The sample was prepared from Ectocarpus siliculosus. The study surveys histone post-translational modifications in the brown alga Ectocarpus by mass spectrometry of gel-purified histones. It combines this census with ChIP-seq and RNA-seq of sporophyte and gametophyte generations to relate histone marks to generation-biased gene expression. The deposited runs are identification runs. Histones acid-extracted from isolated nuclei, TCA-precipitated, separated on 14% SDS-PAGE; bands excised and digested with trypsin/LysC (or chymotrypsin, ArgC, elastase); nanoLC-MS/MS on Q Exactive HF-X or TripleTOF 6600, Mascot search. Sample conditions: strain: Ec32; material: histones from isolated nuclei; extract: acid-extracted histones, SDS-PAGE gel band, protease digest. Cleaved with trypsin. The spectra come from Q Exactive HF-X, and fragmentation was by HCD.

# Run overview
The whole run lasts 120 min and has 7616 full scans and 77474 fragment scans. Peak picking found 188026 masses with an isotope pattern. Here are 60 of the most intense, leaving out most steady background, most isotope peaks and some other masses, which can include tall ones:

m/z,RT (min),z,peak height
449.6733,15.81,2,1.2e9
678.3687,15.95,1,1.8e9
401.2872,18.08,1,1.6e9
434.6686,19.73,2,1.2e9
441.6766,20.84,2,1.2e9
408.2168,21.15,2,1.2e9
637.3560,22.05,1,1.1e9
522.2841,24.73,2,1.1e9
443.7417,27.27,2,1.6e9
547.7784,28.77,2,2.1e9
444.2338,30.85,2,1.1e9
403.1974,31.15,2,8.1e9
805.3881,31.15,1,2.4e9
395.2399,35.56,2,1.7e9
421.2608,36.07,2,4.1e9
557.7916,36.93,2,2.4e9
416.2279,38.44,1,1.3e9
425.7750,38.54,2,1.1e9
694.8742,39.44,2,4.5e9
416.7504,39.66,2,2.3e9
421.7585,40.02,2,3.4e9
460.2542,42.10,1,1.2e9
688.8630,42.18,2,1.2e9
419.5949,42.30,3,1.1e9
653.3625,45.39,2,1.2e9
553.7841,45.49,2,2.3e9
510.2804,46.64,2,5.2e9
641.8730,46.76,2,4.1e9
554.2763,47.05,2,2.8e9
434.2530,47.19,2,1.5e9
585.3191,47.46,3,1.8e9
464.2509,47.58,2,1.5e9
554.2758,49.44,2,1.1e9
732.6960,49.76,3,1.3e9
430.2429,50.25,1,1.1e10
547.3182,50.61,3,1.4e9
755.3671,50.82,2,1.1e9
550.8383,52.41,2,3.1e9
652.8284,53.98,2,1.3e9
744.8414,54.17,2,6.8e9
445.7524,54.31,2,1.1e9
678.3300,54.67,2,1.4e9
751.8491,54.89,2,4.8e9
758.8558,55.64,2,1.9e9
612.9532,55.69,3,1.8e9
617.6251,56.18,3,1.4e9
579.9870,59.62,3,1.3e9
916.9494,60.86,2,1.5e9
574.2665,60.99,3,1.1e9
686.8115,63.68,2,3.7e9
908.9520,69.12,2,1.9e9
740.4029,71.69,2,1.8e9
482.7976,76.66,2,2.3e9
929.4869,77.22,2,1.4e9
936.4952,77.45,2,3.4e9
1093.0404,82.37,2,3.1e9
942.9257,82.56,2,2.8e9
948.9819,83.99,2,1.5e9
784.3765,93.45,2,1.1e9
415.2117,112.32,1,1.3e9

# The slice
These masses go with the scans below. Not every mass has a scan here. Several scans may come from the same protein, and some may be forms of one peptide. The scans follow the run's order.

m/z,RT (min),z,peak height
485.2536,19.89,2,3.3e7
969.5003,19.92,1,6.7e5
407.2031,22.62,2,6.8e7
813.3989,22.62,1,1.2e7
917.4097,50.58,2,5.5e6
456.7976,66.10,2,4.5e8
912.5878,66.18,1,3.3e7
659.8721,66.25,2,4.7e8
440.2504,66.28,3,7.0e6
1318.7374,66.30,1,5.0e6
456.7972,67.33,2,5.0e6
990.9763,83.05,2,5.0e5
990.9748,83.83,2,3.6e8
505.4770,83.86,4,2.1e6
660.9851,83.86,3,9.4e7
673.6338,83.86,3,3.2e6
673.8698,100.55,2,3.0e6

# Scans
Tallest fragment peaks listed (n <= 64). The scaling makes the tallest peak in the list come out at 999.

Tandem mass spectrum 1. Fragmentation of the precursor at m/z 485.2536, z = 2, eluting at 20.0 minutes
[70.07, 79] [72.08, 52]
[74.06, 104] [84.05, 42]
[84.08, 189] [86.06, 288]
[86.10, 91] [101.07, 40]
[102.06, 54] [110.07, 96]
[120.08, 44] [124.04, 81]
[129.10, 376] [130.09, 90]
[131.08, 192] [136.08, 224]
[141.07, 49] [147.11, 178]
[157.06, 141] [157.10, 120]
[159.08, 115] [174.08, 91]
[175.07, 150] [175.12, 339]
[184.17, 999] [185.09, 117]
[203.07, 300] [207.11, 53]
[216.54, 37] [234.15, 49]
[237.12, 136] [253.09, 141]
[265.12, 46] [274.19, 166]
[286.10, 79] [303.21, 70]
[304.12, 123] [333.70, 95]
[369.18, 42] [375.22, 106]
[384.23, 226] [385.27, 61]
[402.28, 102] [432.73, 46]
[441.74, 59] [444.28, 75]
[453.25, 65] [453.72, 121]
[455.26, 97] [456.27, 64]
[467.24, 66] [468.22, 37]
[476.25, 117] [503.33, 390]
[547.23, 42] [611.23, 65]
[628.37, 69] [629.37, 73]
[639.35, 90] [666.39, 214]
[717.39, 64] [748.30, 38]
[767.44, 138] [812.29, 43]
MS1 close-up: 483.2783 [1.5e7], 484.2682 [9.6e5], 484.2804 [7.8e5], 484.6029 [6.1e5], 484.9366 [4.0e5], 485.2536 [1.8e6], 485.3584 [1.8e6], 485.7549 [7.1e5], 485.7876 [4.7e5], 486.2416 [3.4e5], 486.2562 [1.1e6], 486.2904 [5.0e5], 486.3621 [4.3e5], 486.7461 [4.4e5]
Peptide candidates: {"SDTYTVKR": 0.99}
Ions assigned: {"imm(V)": 72.08, "imm(T)": 74.06, "imm(K-NH3)": 84.08, "imm(Y)": 136.08, "a2": 175.07, "y1": 175.12, "b2": 203.07, "b3-H2O": 286.10, "y2": 303.21, "b3": 304.12, "y5^2+": 333.70, "y6-H2O^2+": 375.22, "y6^2+": 384.23, "y3": 402.28, "y7-H2O^2+": 432.73, "y7^2+": 441.74, "parent-H2O^2+": 476.25, "y4": 503.33, "y5": 666.39, "y6": 767.44}

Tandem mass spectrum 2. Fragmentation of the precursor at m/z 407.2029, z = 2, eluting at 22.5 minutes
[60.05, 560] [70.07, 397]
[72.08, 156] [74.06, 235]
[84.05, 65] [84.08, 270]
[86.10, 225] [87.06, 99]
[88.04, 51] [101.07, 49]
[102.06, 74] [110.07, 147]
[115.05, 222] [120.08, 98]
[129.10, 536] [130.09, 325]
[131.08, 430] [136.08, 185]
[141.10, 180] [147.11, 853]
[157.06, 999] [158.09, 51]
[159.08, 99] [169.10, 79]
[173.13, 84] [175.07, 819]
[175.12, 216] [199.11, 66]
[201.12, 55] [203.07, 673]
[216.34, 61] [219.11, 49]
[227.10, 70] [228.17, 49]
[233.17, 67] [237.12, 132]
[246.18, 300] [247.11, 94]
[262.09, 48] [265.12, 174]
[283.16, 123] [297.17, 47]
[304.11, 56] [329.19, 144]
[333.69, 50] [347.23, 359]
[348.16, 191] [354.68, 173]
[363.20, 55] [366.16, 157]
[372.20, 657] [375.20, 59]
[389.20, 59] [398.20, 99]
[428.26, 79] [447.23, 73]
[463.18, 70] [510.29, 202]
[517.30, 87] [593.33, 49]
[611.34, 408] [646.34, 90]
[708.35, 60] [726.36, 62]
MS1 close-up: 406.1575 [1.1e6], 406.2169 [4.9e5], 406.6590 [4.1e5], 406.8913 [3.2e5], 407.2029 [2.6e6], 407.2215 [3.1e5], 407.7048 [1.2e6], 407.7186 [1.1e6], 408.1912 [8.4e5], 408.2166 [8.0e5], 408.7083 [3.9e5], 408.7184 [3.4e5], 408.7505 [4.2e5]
Compared with scan 1, this peptide measures about 156.10 Da lighter. Shared peaks include that scan's b2 and b3. Shifted by that mass: that scan's y2 to 147.11 (y1 here), y3 to 246.18 (y2 here), y4 to 347.23 (y3 here), y5 to 510.29 (y4 here), y6 to 611.34 (y5 here).
Peptide candidates: {"SDTYTVK": 0.95}
Ions assigned: {"a1": 60.05, "imm(V)": 72.08, "imm(T)": 74.06, "imm(K-NH3)": 84.08, "imm(D)": 88.04, "y1-H2O": 129.10, "y1-NH3": 130.09, "imm(Y)": 136.08, "y1": 147.11, "int(TV-CO)": 173.13, "a2": 175.07, "int(TV)": 201.12, "b2": 203.07, "y2-H2O": 228.17, "int(TY-CO)": 237.12, "y2": 246.18, "int(TY-H2O)": 247.11, "int(TY)": 265.12, "y5-H2O^2+": 297.17, "b3": 304.11, "y3": 347.23, "int(TYT-H2O)": 348.16, "y6-H2O^2+": 354.68, "int(TYT)": 366.16, "parent-H2O^2+": 398.20, "y4": 510.29, "y5-H2O": 593.33, "y5": 611.34, "y6-H2O": 708.35, "y6": 726.36}

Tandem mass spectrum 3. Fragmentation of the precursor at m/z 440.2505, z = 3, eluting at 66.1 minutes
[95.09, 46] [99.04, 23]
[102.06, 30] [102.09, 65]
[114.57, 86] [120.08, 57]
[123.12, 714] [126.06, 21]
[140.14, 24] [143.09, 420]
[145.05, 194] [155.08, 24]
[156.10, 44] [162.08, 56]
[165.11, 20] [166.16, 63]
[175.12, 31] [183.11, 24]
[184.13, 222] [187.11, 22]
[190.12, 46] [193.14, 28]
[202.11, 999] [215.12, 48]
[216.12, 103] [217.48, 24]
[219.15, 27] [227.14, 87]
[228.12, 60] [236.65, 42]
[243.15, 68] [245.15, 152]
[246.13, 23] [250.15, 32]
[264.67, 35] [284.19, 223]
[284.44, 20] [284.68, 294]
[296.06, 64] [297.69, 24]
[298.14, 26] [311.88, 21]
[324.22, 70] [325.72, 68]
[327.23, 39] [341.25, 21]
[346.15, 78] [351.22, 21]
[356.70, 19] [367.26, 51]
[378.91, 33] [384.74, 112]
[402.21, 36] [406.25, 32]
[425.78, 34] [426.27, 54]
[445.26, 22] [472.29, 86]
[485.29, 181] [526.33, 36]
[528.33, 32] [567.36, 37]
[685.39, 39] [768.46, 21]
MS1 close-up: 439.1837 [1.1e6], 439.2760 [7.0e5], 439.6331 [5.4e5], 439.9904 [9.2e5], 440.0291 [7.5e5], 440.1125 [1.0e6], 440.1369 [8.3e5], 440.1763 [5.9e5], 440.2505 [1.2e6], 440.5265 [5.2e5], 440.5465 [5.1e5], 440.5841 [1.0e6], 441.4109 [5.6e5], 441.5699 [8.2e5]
Peptide candidates: {"FVSLIASEPSIR": 0.60}
Ions assigned: {"imm(E)": 102.06, "imm(F)": 120.08, "y1": 175.12, "a2": 219.15, "y4^2+": 236.65, "y4": 472.29}

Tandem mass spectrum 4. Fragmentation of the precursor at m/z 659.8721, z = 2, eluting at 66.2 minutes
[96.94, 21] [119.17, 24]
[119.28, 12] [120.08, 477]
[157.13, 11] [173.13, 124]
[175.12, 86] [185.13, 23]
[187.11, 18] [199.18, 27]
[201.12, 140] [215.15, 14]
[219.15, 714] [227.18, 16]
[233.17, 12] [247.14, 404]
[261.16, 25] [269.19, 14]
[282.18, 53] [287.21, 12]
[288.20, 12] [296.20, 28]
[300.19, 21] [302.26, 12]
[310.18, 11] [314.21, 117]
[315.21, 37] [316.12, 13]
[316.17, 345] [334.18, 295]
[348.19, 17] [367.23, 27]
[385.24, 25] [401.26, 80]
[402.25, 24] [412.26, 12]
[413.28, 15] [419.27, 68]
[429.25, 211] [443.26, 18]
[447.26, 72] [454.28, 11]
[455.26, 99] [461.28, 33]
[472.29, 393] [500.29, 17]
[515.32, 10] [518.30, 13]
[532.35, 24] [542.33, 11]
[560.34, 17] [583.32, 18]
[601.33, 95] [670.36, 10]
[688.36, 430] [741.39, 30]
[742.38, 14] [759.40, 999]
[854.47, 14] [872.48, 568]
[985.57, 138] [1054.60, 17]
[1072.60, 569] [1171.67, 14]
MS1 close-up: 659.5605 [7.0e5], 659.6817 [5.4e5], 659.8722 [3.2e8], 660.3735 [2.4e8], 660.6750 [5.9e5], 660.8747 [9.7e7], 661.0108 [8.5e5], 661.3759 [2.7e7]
Peptide candidates: {"FVSLIASEPSIR": 0.99}
Ions assigned: {"imm(F)": 120.08, "int(IA-CO)": 157.13, "int(SL-CO)": 173.13, "y1": 175.12, "int(IA)": 185.13, "int(VS)": 187.11, "int(LI-CO)": 199.18, "int(SL)": 201.12, "a2": 219.15, "int(LI)": 227.18, "b2": 247.14, "int(VSL-H2O)": 282.18, "y2": 288.20, "int(SLI-H2O)": 296.20, "int(VSL)": 300.19, "int(SLI)": 314.21, "b3-H2O": 316.17, "b3": 334.18, "int(VSLI)": 413.28, "a4": 419.27, "b4-H2O": 429.25, "b4": 447.26, "y4-H2O": 454.28, "y4-NH3": 455.26, "y4": 472.29, "a5": 532.35, "b5-H2O": 542.33, "b5": 560.34, "y5-H2O": 583.32, "y5": 601.33, "y6": 688.36, "y7-H2O": 741.39, "y7": 759.40, "y8-H2O": 854.47, "y8": 872.48, "y9": 985.57, "y10-H2O": 1054.60, "y10": 1072.60, "y11": 1171.67}

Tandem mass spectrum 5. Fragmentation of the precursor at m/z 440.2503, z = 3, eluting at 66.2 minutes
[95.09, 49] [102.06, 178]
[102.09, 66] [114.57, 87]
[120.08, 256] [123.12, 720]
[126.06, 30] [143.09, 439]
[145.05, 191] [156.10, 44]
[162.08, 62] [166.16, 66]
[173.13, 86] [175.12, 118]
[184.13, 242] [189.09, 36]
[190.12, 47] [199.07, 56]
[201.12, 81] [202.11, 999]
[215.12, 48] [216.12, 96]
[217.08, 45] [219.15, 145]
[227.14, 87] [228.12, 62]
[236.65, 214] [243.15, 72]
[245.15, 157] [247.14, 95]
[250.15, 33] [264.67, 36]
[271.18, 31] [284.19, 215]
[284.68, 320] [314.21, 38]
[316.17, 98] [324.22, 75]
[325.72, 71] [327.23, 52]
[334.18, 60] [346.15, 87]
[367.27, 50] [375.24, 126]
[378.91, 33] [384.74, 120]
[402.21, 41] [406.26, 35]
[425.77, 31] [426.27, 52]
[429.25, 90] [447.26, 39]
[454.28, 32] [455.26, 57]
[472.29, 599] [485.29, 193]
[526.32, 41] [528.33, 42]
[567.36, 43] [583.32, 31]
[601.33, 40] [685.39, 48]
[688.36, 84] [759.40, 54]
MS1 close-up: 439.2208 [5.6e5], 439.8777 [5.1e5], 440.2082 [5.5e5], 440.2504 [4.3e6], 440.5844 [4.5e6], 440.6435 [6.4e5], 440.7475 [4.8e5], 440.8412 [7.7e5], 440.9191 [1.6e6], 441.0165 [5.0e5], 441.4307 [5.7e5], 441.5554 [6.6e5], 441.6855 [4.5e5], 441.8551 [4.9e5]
Same neutral mass as scan 4, in a different charge state and at about the same time. Shared peaks include that scan's b2, b3, b4, y1, y4, y5, y6 and y7.
Peptide candidates: {"FVSLIASEPSIR": 0.99}
Ions assigned: {"imm(E)": 102.06, "imm(F)": 120.08, "y1": 175.12, "a2": 219.15, "y4^2+": 236.65, "b2": 247.14, "y2-NH3": 271.18, "int(SLI)": 314.21, "b3-H2O": 316.17, "b3": 334.18, "y3": 375.24, "b4-H2O": 429.25, "b4": 447.26, "y4-H2O": 454.28, "y4-NH3": 455.26, "y4": 472.29, "y5-H2O": 583.32, "y5": 601.33, "y6": 688.36, "y7": 759.40}

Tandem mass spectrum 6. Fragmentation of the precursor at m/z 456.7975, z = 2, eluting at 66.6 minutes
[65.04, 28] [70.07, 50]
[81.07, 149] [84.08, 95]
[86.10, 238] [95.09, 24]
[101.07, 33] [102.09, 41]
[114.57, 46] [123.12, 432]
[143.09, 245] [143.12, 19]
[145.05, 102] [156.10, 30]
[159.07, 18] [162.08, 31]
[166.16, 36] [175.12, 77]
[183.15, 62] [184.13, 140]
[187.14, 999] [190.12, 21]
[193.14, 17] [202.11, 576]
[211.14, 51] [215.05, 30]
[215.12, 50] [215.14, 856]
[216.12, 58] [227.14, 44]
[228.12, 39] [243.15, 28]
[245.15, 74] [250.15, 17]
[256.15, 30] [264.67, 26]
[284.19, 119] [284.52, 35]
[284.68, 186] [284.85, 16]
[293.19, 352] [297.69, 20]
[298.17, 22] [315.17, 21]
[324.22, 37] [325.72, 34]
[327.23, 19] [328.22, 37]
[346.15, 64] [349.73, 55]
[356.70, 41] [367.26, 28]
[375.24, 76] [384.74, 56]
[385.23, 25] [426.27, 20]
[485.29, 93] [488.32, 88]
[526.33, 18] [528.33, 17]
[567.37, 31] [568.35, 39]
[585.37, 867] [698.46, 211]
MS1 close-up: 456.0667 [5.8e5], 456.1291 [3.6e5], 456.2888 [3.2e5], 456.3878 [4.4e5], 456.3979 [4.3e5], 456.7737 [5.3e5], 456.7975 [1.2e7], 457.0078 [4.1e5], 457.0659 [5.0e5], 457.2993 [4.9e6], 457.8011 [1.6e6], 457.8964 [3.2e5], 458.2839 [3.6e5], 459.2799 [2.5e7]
Peptide candidates: {"TLLPLSIR": 0.99}
Ions assigned: {"imm(P)": 70.07, "imm(L/I)": 86.10, "y1": 175.12, "int(LP-CO)": 183.15, "a2": 187.14, "int(LP)": 211.14, "b2": 215.14, "y5-H2O^2+": 284.19, "y5^2+": 293.19, "b3": 328.22, "y6^2+": 349.73, "y3": 375.24, "y4": 488.32, "y5-H2O": 567.37, "y5-NH3": 568.35, "y5": 585.37, "y6": 698.46}

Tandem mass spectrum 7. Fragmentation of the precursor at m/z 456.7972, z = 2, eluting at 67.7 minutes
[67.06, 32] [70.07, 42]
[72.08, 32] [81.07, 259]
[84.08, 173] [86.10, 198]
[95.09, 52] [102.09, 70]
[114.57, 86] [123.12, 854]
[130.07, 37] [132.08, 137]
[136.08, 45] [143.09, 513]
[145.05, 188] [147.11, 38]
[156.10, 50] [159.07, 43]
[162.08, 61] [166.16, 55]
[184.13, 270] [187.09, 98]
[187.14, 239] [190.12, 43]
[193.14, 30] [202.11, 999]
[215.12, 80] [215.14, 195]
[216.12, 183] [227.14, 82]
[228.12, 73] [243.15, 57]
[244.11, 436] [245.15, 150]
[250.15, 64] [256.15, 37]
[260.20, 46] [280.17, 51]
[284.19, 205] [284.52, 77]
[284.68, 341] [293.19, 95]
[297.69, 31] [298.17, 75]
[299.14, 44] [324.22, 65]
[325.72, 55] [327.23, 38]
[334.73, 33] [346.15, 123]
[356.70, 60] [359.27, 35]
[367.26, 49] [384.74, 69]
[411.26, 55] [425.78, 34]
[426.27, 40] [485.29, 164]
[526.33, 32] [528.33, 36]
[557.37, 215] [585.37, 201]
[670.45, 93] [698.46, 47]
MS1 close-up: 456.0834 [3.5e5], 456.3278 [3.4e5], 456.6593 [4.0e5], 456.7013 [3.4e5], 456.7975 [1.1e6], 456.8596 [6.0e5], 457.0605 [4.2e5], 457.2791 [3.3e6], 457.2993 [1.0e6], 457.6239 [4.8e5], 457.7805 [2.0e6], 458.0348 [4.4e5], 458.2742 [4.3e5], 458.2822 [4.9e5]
Same precursor as scan 6. Shared peaks include scan 6's b2, y5, y5^2+ and y6.
Peptide candidates: {"TLLPLSIR": 0.85}
Ions assigned: {"imm(P)": 70.07, "imm(L/I)": 86.10, "a2": 187.14, "b2": 215.14, "y5-H2O^2+": 284.19, "y5^2+": 293.19, "y5": 585.37, "y6": 698.46}

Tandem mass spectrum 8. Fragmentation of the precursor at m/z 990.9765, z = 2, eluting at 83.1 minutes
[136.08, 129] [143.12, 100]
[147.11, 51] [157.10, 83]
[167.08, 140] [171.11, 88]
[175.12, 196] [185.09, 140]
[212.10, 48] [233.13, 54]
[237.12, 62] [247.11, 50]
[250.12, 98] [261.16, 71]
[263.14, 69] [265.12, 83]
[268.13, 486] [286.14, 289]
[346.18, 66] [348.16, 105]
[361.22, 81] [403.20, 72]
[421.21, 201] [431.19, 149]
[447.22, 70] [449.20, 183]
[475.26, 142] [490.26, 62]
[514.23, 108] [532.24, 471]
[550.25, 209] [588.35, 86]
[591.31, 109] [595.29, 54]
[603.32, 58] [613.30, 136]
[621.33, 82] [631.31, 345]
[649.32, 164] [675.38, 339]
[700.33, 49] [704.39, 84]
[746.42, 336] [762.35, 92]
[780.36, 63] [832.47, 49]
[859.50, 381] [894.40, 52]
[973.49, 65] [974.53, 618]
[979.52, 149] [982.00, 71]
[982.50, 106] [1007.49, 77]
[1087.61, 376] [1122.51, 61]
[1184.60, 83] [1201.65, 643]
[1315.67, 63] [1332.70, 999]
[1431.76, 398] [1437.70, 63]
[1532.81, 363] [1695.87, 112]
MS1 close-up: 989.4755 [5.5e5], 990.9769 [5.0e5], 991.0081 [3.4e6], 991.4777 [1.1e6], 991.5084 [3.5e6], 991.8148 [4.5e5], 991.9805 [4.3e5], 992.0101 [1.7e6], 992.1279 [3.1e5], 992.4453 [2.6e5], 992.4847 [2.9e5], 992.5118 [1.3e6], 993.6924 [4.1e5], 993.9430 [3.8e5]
Peptide candidates: {"GIEDETDEIFQLTTQGGK": 0.90}
Ions assigned: {"a2": 143.12, "y1": 147.11, "b2": 171.11, "y3": 261.16, "y5": 490.26, "y6": 591.31, "y7": 704.39, "y9": 979.52, "y13": 1437.70}

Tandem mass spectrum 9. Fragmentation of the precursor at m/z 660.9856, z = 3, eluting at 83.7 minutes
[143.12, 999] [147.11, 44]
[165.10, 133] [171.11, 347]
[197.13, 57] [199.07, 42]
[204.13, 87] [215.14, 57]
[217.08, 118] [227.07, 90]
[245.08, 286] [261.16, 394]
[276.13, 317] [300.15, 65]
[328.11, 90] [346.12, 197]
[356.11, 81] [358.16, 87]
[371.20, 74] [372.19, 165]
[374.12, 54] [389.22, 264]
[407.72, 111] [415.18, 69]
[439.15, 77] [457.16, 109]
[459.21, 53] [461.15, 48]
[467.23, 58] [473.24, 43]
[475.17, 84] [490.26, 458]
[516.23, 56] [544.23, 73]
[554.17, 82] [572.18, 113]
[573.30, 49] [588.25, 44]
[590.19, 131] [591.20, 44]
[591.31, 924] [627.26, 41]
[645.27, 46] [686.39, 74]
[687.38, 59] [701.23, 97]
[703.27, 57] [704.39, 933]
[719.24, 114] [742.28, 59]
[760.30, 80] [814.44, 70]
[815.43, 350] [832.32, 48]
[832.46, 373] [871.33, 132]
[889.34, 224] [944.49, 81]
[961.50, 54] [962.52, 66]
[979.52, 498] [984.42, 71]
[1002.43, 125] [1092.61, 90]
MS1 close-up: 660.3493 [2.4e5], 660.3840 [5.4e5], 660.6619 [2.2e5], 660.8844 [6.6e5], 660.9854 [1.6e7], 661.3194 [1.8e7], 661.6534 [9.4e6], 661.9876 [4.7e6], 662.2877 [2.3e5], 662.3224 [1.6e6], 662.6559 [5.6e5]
The same neutral mass as scan 8, at another charge. Shared peaks include that scan's b2, y1, y3, y5, y6, y7 and y9.
Peptide candidates: {"GIEDETDEIFQLTTQGGK": 0.99}
Ions assigned: {"a2": 143.12, "y1": 147.11, "b2": 171.11, "int(LT-H2O)": 197.13, "int(TD-H2O)": 199.07, "y2": 204.13, "int(LT)": 215.14, "int(TD)": 217.08, "int(ED-H2O)": 227.07, "int(ED)": 245.08, "y3": 261.16, "int(FQ)": 276.13, "b3": 300.15, "int(DET-H2O)": 328.11, "int(DET)": 346.12, "int(EDE-H2O)": 356.11, "int(IED)": 358.16, "y4-H2O": 371.20, "y4-NH3": 372.19, "int(EDE)": 374.12, "y4": 389.22, "y8-H2O^2+": 407.72, "b4": 415.18, "int(TDEI)": 459.21, "int(DETD)": 461.15, "int(EDET)": 475.17, "y5": 490.26, "a5": 516.23, "b5": 544.23, "y6-H2O": 573.30, "y6": 591.31, "b6-H2O": 627.26, "b6": 645.27, "y7-H2O": 686.39, "y7": 704.39, "b7-H2O": 742.28, "b7": 760.30, "y8-H2O": 814.44, "y8-NH3": 815.43, "y8": 832.46, "b8-H2O": 871.33, "b8": 889.34, "y9-H2O": 961.50, "y9": 979.52, "b9-H2O": 984.42, "b9": 1002.43, "y10": 1092.61}

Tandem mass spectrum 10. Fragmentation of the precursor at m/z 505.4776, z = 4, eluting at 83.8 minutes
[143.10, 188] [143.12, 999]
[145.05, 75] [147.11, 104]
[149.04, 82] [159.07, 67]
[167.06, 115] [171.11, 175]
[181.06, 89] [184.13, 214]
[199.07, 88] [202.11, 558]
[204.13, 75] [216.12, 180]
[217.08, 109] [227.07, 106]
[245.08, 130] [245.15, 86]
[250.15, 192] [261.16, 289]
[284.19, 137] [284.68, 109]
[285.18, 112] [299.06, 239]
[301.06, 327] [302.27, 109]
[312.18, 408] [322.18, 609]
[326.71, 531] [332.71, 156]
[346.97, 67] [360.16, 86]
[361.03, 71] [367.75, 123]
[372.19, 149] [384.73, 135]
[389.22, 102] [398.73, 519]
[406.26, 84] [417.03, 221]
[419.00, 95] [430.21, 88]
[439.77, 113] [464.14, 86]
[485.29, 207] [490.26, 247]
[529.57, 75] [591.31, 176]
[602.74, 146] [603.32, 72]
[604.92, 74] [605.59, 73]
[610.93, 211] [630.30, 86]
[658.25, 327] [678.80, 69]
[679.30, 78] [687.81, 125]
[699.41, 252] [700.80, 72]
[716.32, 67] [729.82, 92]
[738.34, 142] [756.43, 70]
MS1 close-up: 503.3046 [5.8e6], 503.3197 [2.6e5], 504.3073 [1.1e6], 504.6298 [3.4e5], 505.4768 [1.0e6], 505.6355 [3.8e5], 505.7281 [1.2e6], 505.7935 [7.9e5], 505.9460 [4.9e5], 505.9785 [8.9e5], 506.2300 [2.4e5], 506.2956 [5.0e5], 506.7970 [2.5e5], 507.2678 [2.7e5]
Compared with scan 8, the neutral mass is about 37.94 Da heavier. Recurring here: scan 8's b2, y1, y3, y5 and y6.
Peptide candidates: {"GIEDETDEIFQLTTQGGK with a calcium ion in place of two protons (+37.947 Da) (unlocalised)": 0.90}
Ions assigned: {"a2": 143.12, "y1": 147.11, "b2": 171.11, "y2": 204.13, "y3": 261.16, "y4-NH3": 372.19, "y4": 389.22, "y5": 490.26, "y6": 591.31, "y12-NH3^2+": 679.30, "y12^2+": 687.81, "y13-NH3^2+": 729.82, "y13^2+": 738.34}

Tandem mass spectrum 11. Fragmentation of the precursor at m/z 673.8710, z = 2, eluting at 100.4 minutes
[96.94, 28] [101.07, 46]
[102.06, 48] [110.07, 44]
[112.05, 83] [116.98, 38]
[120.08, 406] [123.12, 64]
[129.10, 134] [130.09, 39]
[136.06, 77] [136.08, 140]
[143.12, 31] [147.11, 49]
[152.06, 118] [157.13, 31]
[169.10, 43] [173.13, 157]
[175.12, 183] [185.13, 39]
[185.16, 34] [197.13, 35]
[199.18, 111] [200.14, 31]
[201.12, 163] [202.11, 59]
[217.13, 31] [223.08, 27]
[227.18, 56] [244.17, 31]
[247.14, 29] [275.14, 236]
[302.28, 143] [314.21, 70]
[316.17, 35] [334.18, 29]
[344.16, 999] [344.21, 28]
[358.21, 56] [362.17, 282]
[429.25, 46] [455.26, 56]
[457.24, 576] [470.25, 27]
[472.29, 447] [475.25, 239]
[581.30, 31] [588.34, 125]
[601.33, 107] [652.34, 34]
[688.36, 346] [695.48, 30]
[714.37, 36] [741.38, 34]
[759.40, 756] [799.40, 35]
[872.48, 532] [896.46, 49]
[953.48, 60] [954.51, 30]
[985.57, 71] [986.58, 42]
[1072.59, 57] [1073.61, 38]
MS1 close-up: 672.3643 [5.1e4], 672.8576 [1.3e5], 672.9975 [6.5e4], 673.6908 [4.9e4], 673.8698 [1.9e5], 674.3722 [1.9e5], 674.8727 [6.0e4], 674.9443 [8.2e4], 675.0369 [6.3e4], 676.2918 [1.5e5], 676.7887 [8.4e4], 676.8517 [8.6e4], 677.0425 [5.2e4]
Relative to scan 4, the neutral mass is about 28.00 Da heavier. Shared peaks include scan 4's y1, y4, y5, y6, y7, y8 and y9. Moved by the same mass: that scan's b2 to 275.14, b3 to 362.17, b4 to 475.25, b5 to 588.34.
Peptide candidates: {"(fo)-FVSLIASEPSIR": 0.90}
Ions assigned: {"imm(E)": 102.06, "imm(F)": 120.08, "int(IA-CO)": 157.13, "int(SL-CO)": 173.13, "y1": 175.12, "int(IA)": 185.13, "int(LI-CO)": 199.18, "int(SL)": 201.12, "int(LI)": 227.18, "a2": 247.14, "b2": 275.14, "int(SLI)": 314.21, "a3": 334.18, "b3-H2O": 344.16, "y3-NH3": 358.21, "b3": 362.17, "y4-NH3": 455.26, "b4-H2O": 457.24, "y4": 472.29, "b4": 475.25, "b5": 588.34, "y5": 601.33, "y6": 688.36, "y7-H2O": 741.38, "y7": 759.40, "y8": 872.48, "y9": 985.57}

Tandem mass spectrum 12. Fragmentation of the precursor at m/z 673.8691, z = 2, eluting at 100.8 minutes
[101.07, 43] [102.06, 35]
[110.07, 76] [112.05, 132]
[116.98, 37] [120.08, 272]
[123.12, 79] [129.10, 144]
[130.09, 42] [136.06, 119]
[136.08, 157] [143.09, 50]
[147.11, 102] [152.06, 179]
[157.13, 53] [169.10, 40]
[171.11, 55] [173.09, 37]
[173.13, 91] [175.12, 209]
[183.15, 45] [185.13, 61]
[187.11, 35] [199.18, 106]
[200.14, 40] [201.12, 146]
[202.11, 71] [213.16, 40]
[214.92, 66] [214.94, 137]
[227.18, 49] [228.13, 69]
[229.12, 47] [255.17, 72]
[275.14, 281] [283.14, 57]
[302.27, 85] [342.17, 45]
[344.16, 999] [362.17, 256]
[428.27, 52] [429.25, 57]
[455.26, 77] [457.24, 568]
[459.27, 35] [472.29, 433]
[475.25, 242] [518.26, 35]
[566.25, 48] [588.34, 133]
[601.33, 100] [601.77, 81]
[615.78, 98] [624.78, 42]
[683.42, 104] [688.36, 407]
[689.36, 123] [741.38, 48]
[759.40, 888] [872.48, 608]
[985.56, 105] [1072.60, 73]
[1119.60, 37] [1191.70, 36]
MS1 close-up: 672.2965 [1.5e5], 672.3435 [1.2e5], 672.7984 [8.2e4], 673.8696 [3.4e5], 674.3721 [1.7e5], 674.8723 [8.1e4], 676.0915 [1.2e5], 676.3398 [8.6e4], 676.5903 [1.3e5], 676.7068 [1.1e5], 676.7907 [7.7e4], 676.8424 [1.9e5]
The same precursor as scan 11 and at about the same time. The peaks in common include that scan's b5, y1, y4, y5, y6, y7, y8 and y9.
Peptide candidates: {"(fo)-FVSLIASEPSIR": 0.90}
Ions assigned: {"imm(E)": 102.06, "imm(F)": 120.08, "int(IA-CO)": 157.13, "int(VS-H2O)": 169.10, "int(SL-CO)": 173.13, "y1": 175.12, "int(IA)": 185.13, "int(VS)": 187.11, "int(LI-CO)": 199.18, "int(SL)": 201.12, "int(LI)": 227.18, "b2": 275.14, "b3-H2O": 344.16, "b3": 362.17, "y4-NH3": 455.26, "b4-H2O": 457.24, "y4": 472.29, "b4": 475.25, "b5": 588.34, "y5": 601.33, "y6": 688.36, "y7-H2O": 741.38, "y7": 759.40, "y8": 872.48, "y9": 985.56, "y10": 1072.60}

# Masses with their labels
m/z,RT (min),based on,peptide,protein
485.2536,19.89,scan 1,SDTYTVKR,ATP
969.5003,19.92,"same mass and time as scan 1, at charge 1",SDTYTVKR,ATP
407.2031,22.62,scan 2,SDTYTVK,ATP
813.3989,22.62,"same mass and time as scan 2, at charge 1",SDTYTVK,ATP
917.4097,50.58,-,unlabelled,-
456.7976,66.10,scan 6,TLLPLSIR,ATP
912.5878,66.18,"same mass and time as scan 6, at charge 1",TLLPLSIR,ATP
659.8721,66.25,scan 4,FVSLIASEPSIR,ATP
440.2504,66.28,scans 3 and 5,FVSLIASEPSIR,ATP
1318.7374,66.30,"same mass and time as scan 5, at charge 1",FVSLIASEPSIR,ATP
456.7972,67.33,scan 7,TLLPLSIR,ATP
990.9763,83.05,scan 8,GIEDETDEIFQLTTQGGK,ATP
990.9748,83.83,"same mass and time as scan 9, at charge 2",GIEDETDEIFQLTTQGGK,ATP
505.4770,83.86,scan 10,GIEDETDEIFQLTTQGGK with a calcium ion in place of two protons (+37.947 Da) (unlocalised),ATP
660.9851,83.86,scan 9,GIEDETDEIFQLTTQGGK,ATP
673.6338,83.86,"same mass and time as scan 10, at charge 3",GIEDETDEIFQLTTQGGK + a calcium ion in place of two protons (+37.947 Da) (site open),ATP
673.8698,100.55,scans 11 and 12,(fo)-FVSLIASEPSIR,ATP

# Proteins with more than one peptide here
- Scans 1, 2, 4, 5, 6, 7, 8, 9, 10, 11 and 12: 5 peptides of ATP synthase gamma chain, chloroplastic (ATP, D8LBF0). These scans cover residues 187-194 and 233-270 of its 376 residues. Scan 3 may belong here too.